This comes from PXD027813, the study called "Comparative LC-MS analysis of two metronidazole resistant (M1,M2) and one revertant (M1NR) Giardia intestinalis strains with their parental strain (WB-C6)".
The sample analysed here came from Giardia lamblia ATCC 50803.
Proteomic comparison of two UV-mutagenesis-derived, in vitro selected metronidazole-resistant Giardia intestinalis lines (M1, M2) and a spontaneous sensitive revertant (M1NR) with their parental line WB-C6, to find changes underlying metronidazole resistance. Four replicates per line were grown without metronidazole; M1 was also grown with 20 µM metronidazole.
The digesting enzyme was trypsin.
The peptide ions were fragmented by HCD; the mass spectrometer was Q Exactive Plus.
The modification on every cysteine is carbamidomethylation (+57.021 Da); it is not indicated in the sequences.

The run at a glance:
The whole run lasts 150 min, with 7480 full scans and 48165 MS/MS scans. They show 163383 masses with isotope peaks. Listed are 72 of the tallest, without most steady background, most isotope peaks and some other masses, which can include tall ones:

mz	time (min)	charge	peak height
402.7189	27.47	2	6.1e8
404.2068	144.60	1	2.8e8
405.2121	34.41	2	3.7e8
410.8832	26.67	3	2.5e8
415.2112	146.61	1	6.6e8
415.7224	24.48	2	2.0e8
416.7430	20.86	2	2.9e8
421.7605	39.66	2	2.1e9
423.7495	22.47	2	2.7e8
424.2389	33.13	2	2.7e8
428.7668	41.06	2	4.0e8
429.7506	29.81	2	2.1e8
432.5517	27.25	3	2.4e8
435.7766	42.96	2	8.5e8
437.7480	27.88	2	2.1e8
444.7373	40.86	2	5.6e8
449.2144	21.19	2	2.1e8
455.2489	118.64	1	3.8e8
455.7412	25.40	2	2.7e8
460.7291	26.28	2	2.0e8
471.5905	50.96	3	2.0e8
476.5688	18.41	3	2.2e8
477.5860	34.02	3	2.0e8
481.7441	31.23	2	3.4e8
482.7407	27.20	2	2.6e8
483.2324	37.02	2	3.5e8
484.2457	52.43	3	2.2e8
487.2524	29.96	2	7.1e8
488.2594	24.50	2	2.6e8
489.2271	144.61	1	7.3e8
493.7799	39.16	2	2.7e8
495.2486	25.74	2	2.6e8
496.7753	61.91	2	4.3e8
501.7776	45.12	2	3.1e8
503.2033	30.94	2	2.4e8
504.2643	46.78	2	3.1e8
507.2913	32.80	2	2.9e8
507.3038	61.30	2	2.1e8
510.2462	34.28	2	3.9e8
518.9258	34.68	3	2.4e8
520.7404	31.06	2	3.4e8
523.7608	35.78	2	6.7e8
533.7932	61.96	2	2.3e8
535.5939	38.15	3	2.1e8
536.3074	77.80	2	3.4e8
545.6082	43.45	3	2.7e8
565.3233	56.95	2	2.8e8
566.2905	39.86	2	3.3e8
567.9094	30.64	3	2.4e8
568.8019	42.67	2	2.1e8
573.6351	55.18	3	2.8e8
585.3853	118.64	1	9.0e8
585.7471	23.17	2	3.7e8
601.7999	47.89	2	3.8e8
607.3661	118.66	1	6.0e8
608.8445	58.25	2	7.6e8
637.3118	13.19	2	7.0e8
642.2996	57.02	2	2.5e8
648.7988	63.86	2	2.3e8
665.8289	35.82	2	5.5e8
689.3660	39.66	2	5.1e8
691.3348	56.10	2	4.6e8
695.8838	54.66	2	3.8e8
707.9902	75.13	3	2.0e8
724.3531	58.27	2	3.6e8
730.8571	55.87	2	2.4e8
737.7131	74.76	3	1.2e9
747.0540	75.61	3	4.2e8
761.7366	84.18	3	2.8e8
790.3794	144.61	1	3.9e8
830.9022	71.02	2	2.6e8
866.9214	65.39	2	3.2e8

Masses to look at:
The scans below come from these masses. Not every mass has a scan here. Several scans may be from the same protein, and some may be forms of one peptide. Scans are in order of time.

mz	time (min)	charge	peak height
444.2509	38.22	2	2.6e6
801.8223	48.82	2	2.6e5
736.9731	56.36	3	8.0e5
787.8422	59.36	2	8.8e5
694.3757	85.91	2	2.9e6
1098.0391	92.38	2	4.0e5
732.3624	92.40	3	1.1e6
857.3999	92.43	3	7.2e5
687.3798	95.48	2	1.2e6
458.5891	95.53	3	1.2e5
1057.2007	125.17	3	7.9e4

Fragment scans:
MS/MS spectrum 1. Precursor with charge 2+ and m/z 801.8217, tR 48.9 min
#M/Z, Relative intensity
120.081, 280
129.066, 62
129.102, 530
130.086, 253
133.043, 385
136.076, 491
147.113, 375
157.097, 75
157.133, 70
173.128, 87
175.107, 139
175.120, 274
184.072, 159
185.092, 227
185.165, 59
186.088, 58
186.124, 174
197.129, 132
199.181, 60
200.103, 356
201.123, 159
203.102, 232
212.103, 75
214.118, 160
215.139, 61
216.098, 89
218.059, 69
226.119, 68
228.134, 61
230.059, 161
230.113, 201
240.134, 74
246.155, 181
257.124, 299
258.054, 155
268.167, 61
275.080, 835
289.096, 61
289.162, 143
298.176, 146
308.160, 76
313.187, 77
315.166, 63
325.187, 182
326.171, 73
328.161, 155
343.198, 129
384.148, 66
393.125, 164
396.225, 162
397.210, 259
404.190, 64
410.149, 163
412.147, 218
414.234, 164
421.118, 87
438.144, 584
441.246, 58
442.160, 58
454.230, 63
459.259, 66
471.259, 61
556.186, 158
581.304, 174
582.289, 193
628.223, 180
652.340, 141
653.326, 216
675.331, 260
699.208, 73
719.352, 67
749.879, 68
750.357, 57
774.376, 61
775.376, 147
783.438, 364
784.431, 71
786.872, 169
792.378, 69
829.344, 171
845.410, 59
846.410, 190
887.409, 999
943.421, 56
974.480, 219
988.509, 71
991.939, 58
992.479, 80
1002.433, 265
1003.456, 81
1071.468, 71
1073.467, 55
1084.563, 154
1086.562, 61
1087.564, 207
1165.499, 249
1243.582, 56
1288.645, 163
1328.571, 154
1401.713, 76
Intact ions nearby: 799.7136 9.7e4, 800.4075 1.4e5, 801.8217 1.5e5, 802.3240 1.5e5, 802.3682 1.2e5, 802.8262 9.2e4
Rank 1: CNYYDPDGNEDLK
Confidence: near certain
Alternatives: none close
Protein: Ubiquitin carboxyl-terminal hydrolase (GL50803_0014460, A8BBI7)
Peak annotations: y1 at 147.113, y6 at 675.331, y8 at 887.409, y9 at 1002.433, y10 at 1165.499, y11 at 1328.571, b2 at 275.080, b3 at 438.144, y1-18 at 129.102, y1-17 at 130.086, b2-17 at 258.054, b3-17 at 421.118, b5-17 at 699.208, a1 at 133.043, a3 at 410.149, int. PDGN at 384.148, int. YYD at 442.160, int. PDGNED at 628.223, immonium Y at 136.076
Probable co-eluting peptide: AQLNSLQAQEIDNR, 2+, precursor 800.41. Ions: y1 at 175.120, b2 at 200.103, y2 at 289.162, b3 at 313.187, y3 at 404.190, y6 at 774.376, y7 at 845.410

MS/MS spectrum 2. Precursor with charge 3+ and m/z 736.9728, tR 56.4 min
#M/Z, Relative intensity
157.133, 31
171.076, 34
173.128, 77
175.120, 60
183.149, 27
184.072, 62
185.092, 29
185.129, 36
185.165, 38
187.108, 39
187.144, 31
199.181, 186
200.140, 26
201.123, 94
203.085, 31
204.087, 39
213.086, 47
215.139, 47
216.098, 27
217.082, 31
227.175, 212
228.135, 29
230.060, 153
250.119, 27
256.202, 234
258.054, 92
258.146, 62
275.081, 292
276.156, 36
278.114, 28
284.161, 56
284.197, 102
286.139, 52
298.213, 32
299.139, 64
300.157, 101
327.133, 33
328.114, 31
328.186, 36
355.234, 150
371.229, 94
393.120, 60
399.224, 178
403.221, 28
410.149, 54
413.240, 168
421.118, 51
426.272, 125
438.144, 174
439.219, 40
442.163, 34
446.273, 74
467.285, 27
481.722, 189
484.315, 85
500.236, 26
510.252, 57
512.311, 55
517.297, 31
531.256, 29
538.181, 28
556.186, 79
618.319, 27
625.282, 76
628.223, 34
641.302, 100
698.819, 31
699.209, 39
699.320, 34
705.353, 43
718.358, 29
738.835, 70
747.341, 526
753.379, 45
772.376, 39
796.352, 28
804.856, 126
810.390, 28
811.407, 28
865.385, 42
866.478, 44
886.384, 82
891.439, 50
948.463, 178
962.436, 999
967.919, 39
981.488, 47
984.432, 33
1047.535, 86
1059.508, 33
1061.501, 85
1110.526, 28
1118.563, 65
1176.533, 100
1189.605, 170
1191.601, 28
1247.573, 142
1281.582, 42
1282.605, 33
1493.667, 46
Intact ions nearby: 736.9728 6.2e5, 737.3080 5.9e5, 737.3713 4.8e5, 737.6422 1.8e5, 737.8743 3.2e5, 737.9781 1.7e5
Against scan 1, this peptide measures about 606.27 Da heavier. The peaks in common include that scan's b2 and b3. Shifted by that mass: that scan's y1 to 753.379 (y6 here), y8 to 1493.667 (y13 here).
Rank 1: CNYYDPDGNEDLKDAYEK
Confidence: near certain
Alternatives: none close
Protein: Ubiquitin carboxyl-terminal hydrolase (GL50803_0014460, A8BBI7)
Peak annotations: y2 at 276.156, y3 at 439.219, y4 at 510.252, y5 at 625.282, y6 at 753.379, y8 at 981.488, y9 at 1110.526, y11^2+ at 641.302, y12^2+ at 698.819, y13 at 1493.667, y13^2+ at 747.341, y14^2+ at 804.856, y15^2+ at 886.384, y16^2+ at 967.919, b2 at 275.081, b3 at 438.144, y2-18 at 258.146, y13-17^2+ at 738.835, b2-17 at 258.054, b3-17 at 421.118, b5-17 at 699.209, a3 at 410.149, int. DPD at 328.114, int. YYD at 442.163, int. PDGNED at 628.223, y12^2+ isotope at 699.320
Probable co-eluting peptide: ILADVPCSGDGTLR, 2+, precursor 737.37. Ions: y1 at 175.120, b2 at 227.175, b3 at 298.213, b4 at 413.240, y4 at 446.273, b5 at 512.311, y6 at 618.319, y7 at 705.353, y8 at 865.385, y9 at 962.436, y10 at 1061.501, y11 at 1176.533, y12 at 1247.573

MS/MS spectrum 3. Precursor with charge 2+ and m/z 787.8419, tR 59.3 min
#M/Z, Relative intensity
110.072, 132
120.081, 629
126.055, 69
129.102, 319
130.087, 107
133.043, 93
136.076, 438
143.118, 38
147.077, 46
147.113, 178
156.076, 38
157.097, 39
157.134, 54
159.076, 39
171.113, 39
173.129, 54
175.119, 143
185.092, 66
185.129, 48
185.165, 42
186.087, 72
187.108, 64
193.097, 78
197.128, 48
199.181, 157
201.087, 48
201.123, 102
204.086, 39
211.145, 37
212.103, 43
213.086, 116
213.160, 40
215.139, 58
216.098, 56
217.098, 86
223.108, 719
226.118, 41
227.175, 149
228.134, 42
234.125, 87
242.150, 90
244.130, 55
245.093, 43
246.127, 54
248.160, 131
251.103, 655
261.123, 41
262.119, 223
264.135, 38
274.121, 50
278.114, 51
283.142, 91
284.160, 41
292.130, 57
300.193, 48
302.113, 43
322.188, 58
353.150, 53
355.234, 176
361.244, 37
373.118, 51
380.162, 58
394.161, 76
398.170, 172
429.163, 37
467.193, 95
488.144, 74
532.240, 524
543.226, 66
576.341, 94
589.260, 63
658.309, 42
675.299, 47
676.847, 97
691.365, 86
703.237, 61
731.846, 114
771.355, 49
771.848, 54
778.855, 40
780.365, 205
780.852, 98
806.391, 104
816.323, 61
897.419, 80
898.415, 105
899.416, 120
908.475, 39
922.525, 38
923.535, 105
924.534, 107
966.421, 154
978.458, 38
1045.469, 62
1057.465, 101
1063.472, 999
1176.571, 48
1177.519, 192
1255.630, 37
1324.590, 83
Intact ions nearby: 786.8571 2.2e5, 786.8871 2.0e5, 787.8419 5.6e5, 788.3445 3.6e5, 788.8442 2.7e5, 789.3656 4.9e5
Rank 1: SYFNPCDDSQLTK
Confidence: near certain
Alternatives: none close
Protein: Ubiquitin carboxyl-terminal hydrolase (GL50803_0014460, A8BBI7)
Peak annotations: y1 at 147.113, y2 at 248.160, y3 at 361.244, y5 at 576.341, y6 at 691.365, y7 at 806.391, y8 at 966.421, y9 at 1063.472, y9^2+ at 532.240, y10 at 1177.519, y10^2+ at 589.260, y11 at 1324.590, b2 at 251.103, b3 at 398.170, y1-18 at 129.102, y1-17 at 130.087, y9-18 at 1045.469, b3-18 at 380.162, a2 at 223.108, int. LT-18 at 197.128, int. NP at 212.103, int. LT at 215.139, int. SQ at 216.098, int. FN-28 at 234.125, int. QL at 242.150, int. FN at 262.119, int. PCD at 373.118, int. PCDD at 488.144, int. PCDDSQ at 703.237, immonium F at 120.081, immonium C(cam) at 133.043, immonium Y at 136.076

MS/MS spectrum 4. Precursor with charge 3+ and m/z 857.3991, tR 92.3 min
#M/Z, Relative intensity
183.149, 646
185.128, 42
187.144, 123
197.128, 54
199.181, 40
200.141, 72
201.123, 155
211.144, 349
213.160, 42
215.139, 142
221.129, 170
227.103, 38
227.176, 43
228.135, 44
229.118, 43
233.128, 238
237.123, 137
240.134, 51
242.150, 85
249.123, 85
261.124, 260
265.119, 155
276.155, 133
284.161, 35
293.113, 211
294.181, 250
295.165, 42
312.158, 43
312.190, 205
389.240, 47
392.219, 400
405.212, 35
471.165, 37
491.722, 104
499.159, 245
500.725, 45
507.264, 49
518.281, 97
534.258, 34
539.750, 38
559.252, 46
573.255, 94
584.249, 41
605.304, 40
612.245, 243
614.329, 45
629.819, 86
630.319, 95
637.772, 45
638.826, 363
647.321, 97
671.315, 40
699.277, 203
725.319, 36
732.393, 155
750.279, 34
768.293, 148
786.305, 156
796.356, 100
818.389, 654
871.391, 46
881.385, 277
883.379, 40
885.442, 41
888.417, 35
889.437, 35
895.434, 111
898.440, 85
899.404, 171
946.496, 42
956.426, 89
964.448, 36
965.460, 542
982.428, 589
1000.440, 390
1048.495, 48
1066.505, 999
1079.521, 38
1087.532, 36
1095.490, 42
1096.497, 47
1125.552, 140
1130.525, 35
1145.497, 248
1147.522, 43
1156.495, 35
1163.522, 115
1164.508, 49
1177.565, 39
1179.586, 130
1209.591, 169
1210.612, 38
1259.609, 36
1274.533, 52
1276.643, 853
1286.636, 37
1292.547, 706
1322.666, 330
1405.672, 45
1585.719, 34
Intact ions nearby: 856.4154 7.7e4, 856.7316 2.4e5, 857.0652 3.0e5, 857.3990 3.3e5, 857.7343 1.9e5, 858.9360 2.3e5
Rank 1: DDMHLSSLTYEPITFGNEEIEK as its M+2 isotope
Confidence: near certain
Alternatives: none close
Protein: Ubiquitin carboxyl-terminal hydrolase (GL50803_0014460, A8BBI7)
Peak annotations: y2 at 276.155, y3 at 389.240, y4 at 518.281, y5 at 647.321, y7 at 818.389, y8 at 965.460, y9 at 1066.505, y10 at 1179.586, y11 at 1276.643, y11^2+ at 638.826, y12 at 1405.672, b4 at 499.159, b5 at 612.245, b6 at 699.277, b7 at 786.305, b9 at 1000.440, b9^2+ at 500.725, b11 at 1292.547, y9-18 at 1048.495, y11-17 at 1259.609, y11-18^2+ at 629.819, b7-18 at 768.293, b8-18 at 881.385, b9-18 at 982.428, b9-18^2+ at 491.722, b10-18 at 1145.497, b10-18^2+ at 573.255, b11-18 at 1274.533, b11-18^2+ at 637.772, b14-18 at 1585.719, a4 at 471.165, a5 at 584.249, int. PI-28 at 183.149, int. LT-28 at 187.144, int. LT-18 at 197.128, int. LS at 201.123, int. PI at 211.144, int. LT at 215.139, int. TF-28 at 221.129, int. EP at 227.103, int. TY-28 at 237.123, int. TF at 249.123, int. TY at 265.119, int. YE at 293.113, int. PIT-18 at 294.181, int. PIT at 312.190, y11-18^2+ isotope at 630.319

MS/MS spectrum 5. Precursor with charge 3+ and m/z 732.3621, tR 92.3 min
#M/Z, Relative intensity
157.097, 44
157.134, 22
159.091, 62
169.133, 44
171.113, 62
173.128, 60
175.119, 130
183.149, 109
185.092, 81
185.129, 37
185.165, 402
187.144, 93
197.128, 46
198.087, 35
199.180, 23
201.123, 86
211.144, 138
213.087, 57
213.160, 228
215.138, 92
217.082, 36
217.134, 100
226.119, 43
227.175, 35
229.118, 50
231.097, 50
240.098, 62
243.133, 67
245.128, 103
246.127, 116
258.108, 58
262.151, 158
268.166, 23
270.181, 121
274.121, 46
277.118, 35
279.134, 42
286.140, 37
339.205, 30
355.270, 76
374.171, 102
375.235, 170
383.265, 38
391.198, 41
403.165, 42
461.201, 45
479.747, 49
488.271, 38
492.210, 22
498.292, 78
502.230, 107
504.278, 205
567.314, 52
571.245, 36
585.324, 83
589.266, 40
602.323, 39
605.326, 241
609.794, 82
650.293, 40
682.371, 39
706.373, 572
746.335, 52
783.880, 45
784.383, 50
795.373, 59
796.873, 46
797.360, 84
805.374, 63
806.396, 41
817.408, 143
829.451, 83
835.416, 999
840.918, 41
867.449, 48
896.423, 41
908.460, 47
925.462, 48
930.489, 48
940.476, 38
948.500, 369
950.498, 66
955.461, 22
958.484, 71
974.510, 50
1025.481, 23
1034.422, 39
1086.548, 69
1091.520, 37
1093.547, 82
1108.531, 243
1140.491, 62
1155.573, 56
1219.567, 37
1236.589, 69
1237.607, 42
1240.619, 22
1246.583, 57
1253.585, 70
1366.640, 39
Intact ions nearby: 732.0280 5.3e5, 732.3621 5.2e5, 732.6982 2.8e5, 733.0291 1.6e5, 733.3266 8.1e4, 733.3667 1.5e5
Rank 1: LVGLDSPFEQCIETTEISR as its M+1 isotope
Confidence: near certain
Alternatives: none close
Protein: Ubiquitin carboxyl-terminal hydrolase (GL50803_0014460, A8BBI7)
Peak annotations: y1 at 175.119, y2 at 262.151, y3 at 375.235, y4 at 504.278, y5 at 605.326, y6 at 706.373, y7 at 835.416, y8 at 948.500, y9 at 1108.531, y10 at 1236.589, y13^2+ at 805.374, b2 at 213.160, b3 at 270.181, b4 at 383.265, b5 at 498.292, b6 at 585.324, b7 at 682.371, b8 at 829.451, b9 at 958.484, b10 at 1086.548, b11 at 1246.583, y2-17 at 245.128, y7-18 at 817.408, y8-18 at 930.489, y10-17 at 1219.567, y10-18^2+ at 609.794, y13-17^2+ at 796.873, b6-18 at 567.314, b9-18 at 940.476, a2 at 185.165, a4 at 355.270, int. VG at 157.097, int. GL at 171.113, int. IS-28 at 173.128, int. SP at 185.092, int. IS at 201.123, int. ET-18 at 213.087, int. IE-28 at 215.138, int. LD at 229.118, int. ET at 231.097, int. EQ-18 at 240.098, int. IE at 243.133, int. CI-28 at 246.127, int. EQ at 258.108, int. CI at 274.121, int. FE at 277.118, int. GLD at 286.140, int. PFE at 374.171, int. CIE at 403.165, int. SPFE at 461.201, int. PFEQ at 502.230

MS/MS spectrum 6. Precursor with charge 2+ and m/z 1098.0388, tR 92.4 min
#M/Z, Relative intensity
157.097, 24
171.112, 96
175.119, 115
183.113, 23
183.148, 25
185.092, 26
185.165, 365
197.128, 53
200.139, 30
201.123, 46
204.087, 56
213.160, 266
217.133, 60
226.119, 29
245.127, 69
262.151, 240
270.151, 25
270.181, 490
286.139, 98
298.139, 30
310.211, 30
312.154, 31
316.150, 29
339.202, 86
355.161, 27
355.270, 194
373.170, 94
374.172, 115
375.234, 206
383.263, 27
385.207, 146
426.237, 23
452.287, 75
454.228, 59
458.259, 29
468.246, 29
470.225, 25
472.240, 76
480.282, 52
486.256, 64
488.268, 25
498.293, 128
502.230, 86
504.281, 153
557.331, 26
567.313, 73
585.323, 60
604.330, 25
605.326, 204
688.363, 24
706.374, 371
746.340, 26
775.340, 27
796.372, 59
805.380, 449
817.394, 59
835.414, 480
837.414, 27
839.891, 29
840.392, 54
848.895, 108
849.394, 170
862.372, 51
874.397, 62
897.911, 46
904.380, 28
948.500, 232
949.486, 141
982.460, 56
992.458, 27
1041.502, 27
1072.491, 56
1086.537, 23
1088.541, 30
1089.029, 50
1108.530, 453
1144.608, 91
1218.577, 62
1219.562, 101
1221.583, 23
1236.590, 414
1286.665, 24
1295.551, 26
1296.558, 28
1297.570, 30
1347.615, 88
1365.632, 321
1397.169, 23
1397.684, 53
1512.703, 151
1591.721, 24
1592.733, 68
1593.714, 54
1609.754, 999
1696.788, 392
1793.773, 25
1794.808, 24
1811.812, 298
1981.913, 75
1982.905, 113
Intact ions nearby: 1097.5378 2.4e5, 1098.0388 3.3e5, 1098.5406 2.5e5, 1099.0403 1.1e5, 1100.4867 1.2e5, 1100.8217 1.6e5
Rank 1: LVGLDSPFEQCIETTEISR as its M+1 isotope
Confidence: near certain
Alternatives: none close
Protein: Ubiquitin carboxyl-terminal hydrolase (GL50803_0014460, A8BBI7)
Peak annotations: y1 at 175.119, y2 at 262.151, y3 at 375.234, y4 at 504.281, y5 at 605.326, y6 at 706.374, y7 at 835.414, y8 at 948.500, y9 at 1108.530, y10 at 1236.590, y11 at 1365.632, y12 at 1512.703, y13 at 1609.754, y13^2+ at 805.380, y14 at 1696.788, y14^2+ at 848.895, y15 at 1811.812, y17 at 1981.913, b2 at 213.160, b3 at 270.181, b4 at 383.263, b5 at 498.293, b6 at 585.323, b10 at 1086.537, y2-17 at 245.127, y6-18 at 688.363, y10-18 at 1218.577, y10-17 at 1219.562, y11-18 at 1347.615, y13-17 at 1592.733, y13-18^2+ at 796.372, y14-18^2+ at 839.891, y17-18^2+ at 982.460, b5-18 at 480.282, b6-18 at 567.313, a2 at 185.165, a4 at 355.270, a6 at 557.331, parent-18^2+ at 1088.541, parent-17^2+ at 1089.029, int. VG at 157.097, int. GL at 171.112, int. IS-18 at 183.113, int. SP at 185.092, int. IS at 201.123, int. GLD at 286.139, int. LDS-18 at 298.139, int. LDS at 316.150, int. GLDS at 373.170, int. PFE at 374.172, int. VGLD at 385.207, int. PFEQ at 502.230, int. PFEQCI at 775.340, y14-18^2+ isotope at 840.392, y14^2+ isotope at 849.394, y17 isotope at 1982.905

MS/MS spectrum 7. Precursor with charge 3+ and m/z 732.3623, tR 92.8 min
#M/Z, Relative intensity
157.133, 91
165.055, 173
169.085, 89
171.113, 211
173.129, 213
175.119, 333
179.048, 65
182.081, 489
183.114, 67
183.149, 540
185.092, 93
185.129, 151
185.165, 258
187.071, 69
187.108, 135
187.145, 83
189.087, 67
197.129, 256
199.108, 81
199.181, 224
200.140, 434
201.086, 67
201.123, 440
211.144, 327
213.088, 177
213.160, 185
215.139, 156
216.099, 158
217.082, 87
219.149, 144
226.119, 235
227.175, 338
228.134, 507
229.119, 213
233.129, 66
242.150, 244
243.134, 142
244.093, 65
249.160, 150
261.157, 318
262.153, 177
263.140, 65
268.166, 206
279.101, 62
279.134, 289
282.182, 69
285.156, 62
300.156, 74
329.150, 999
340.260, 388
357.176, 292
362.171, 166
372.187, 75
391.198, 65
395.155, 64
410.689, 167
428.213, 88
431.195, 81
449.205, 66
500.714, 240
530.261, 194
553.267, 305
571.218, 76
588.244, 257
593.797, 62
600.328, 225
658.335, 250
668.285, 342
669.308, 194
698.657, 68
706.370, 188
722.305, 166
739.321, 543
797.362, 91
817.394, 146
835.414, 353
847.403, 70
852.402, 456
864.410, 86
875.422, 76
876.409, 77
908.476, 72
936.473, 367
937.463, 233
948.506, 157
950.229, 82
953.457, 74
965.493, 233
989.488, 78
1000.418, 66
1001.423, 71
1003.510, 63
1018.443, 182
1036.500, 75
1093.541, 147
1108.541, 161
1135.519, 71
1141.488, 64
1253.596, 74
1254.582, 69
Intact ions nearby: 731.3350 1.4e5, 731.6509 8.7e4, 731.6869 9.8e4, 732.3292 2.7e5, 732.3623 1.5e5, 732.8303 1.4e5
Rank 1: LVGLDSPFEQCIETTEISR as its M+1 isotope
Confidence: very likely
Alternatives: none close
Protein: Ubiquitin carboxyl-terminal hydrolase (GL50803_0014460, A8BBI7)
Peak annotations: y1 at 175.119, y2 at 262.153, y6 at 706.370, y7 at 835.414, y8 at 948.506, y9 at 1108.541, b2 at 213.160, y7-18 at 817.394, a2 at 185.165

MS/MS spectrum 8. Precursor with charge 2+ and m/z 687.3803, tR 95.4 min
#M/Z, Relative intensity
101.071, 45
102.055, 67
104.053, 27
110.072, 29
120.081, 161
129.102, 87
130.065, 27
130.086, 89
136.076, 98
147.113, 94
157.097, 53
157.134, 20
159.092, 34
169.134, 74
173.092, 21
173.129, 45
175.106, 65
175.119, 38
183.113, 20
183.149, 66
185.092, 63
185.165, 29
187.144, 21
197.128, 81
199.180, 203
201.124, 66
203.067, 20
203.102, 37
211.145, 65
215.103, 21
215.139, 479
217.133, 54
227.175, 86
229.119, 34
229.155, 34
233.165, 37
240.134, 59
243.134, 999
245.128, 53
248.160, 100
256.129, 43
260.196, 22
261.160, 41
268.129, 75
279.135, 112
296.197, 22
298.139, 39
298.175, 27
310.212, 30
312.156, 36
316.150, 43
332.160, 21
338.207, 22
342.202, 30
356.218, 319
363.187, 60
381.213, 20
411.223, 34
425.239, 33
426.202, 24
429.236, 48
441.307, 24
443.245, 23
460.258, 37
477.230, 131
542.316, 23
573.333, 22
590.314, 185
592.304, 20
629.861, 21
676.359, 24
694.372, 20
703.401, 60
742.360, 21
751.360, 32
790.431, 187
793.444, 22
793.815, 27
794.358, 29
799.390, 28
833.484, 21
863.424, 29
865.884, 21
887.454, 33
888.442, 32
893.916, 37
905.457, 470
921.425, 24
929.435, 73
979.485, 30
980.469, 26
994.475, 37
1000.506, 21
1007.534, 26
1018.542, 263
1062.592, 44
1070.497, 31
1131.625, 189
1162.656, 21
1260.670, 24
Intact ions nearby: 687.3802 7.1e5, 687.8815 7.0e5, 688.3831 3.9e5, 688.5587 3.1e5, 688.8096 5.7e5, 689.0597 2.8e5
Rank 1: LELIDSILNDTK
Confidence: near certain
Alternatives: none close
Protein: Ubiquitin carboxyl-terminal hydrolase (GL50803_0014460, A8BBI7)
Peak annotations: y1 at 147.113, y2 at 248.160, y3 at 363.187, y4 at 477.230, y5 at 590.314, y6 at 703.401, y7 at 790.431, y8 at 905.457, y9 at 1018.542, y10 at 1131.625, y11 at 1260.670, b2 at 243.134, b3 at 356.218, y1-18 at 129.102, y1-17 at 130.086, y8-18 at 887.454, b3-18 at 338.207, a2 at 215.139, int. SI-28 at 173.129, int. SI-18 at 183.113, int. LI-28 at 199.180, int. SI at 201.124, int. DS at 203.067, int. LI at 227.175, int. ID at 229.119, int. IDS-18 at 298.139, int. IDS at 316.150, int. LID at 342.202, int. LIDS at 429.236, immonium E at 102.055

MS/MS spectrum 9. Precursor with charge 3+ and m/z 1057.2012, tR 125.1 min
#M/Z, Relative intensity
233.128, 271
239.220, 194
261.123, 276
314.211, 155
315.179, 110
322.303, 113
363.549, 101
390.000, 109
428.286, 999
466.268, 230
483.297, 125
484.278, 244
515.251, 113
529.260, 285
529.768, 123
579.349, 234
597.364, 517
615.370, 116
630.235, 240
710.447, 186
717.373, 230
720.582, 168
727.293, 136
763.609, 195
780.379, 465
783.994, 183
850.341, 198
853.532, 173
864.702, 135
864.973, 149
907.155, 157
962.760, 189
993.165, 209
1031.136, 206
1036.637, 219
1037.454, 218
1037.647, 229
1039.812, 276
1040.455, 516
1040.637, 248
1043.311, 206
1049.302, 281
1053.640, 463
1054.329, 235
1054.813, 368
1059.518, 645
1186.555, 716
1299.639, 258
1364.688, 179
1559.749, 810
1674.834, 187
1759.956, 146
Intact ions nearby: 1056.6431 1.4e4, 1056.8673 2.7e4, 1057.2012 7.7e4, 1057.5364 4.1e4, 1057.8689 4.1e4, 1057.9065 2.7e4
Rank 1: SLLSTLLSSESYTINPYLEPENSSDPLAK as its M+1 isotope
Confidence: likely
Alternatives: SLLSTLLSSESYTIDPYLEPENSSDPLAK [long shot]
The fragments do not clearly separate these candidates.
Protein: Ubiquitin carboxyl-terminal hydrolase (GL50803_0014460, A8BBI7), if the peptide is right
Peak annotations (top candidate): y4 at 428.286, y7 at 717.373, y10^2+ at 529.260, y11 at 1186.555, y12 at 1299.639, y14 at 1559.749, y14^2+ at 780.379, b6 at 615.370, b5-18 at 484.278, b6-18 at 597.364, b7-18 at 710.447, b13-18 at 1364.688, int. PENSSD at 630.235

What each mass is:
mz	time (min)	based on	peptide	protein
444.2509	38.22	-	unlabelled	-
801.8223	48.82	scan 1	CNYYDPDGNEDLK	Ubiquitin carboxyl-terminal hydrolase (A8BBI7)
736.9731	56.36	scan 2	CNYYDPDGNEDLKDAYEK	Ubiquitin carboxyl-terminal hydrolase (A8BBI7)
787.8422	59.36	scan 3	SYFNPCDDSQLTK	Ubiquitin carboxyl-terminal hydrolase (A8BBI7)
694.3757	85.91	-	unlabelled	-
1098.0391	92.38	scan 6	LVGLDSPFEQCIETTEISR as its M+1 isotope	Ubiquitin carboxyl-terminal hydrolase (A8BBI7)
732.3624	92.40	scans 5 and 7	LVGLDSPFEQCIETTEISR as its M+1 isotope	Ubiquitin carboxyl-terminal hydrolase (A8BBI7)
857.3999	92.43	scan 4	DDMHLSSLTYEPITFGNEEIEK as its M+2 isotope	Ubiquitin carboxyl-terminal hydrolase (A8BBI7)
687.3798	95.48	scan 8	LELIDSILNDTK	Ubiquitin carboxyl-terminal hydrolase (A8BBI7)
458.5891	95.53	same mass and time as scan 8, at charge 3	LELIDSILNDTK	Ubiquitin carboxyl-terminal hydrolase (A8BBI7)
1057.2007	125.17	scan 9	SLLSTLLSSESYTINPYLEPENSSDPLAK as its M+1 isotope (uncertain)	Ubiquitin carboxyl-terminal hydrolase (A8BBI7), if the peptide is right

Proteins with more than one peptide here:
- Scans 1, 2, 3, 4, 5, 6, 7 and 8: 6 peptides of Ubiquitin carboxyl-terminal hydrolase (GL50803_0014460, A8BBI7). These scans cover residues 140-157, 163-181, 362-383, 481-493 and 569-580 of its 819 residues. Scan 9 may belong here too.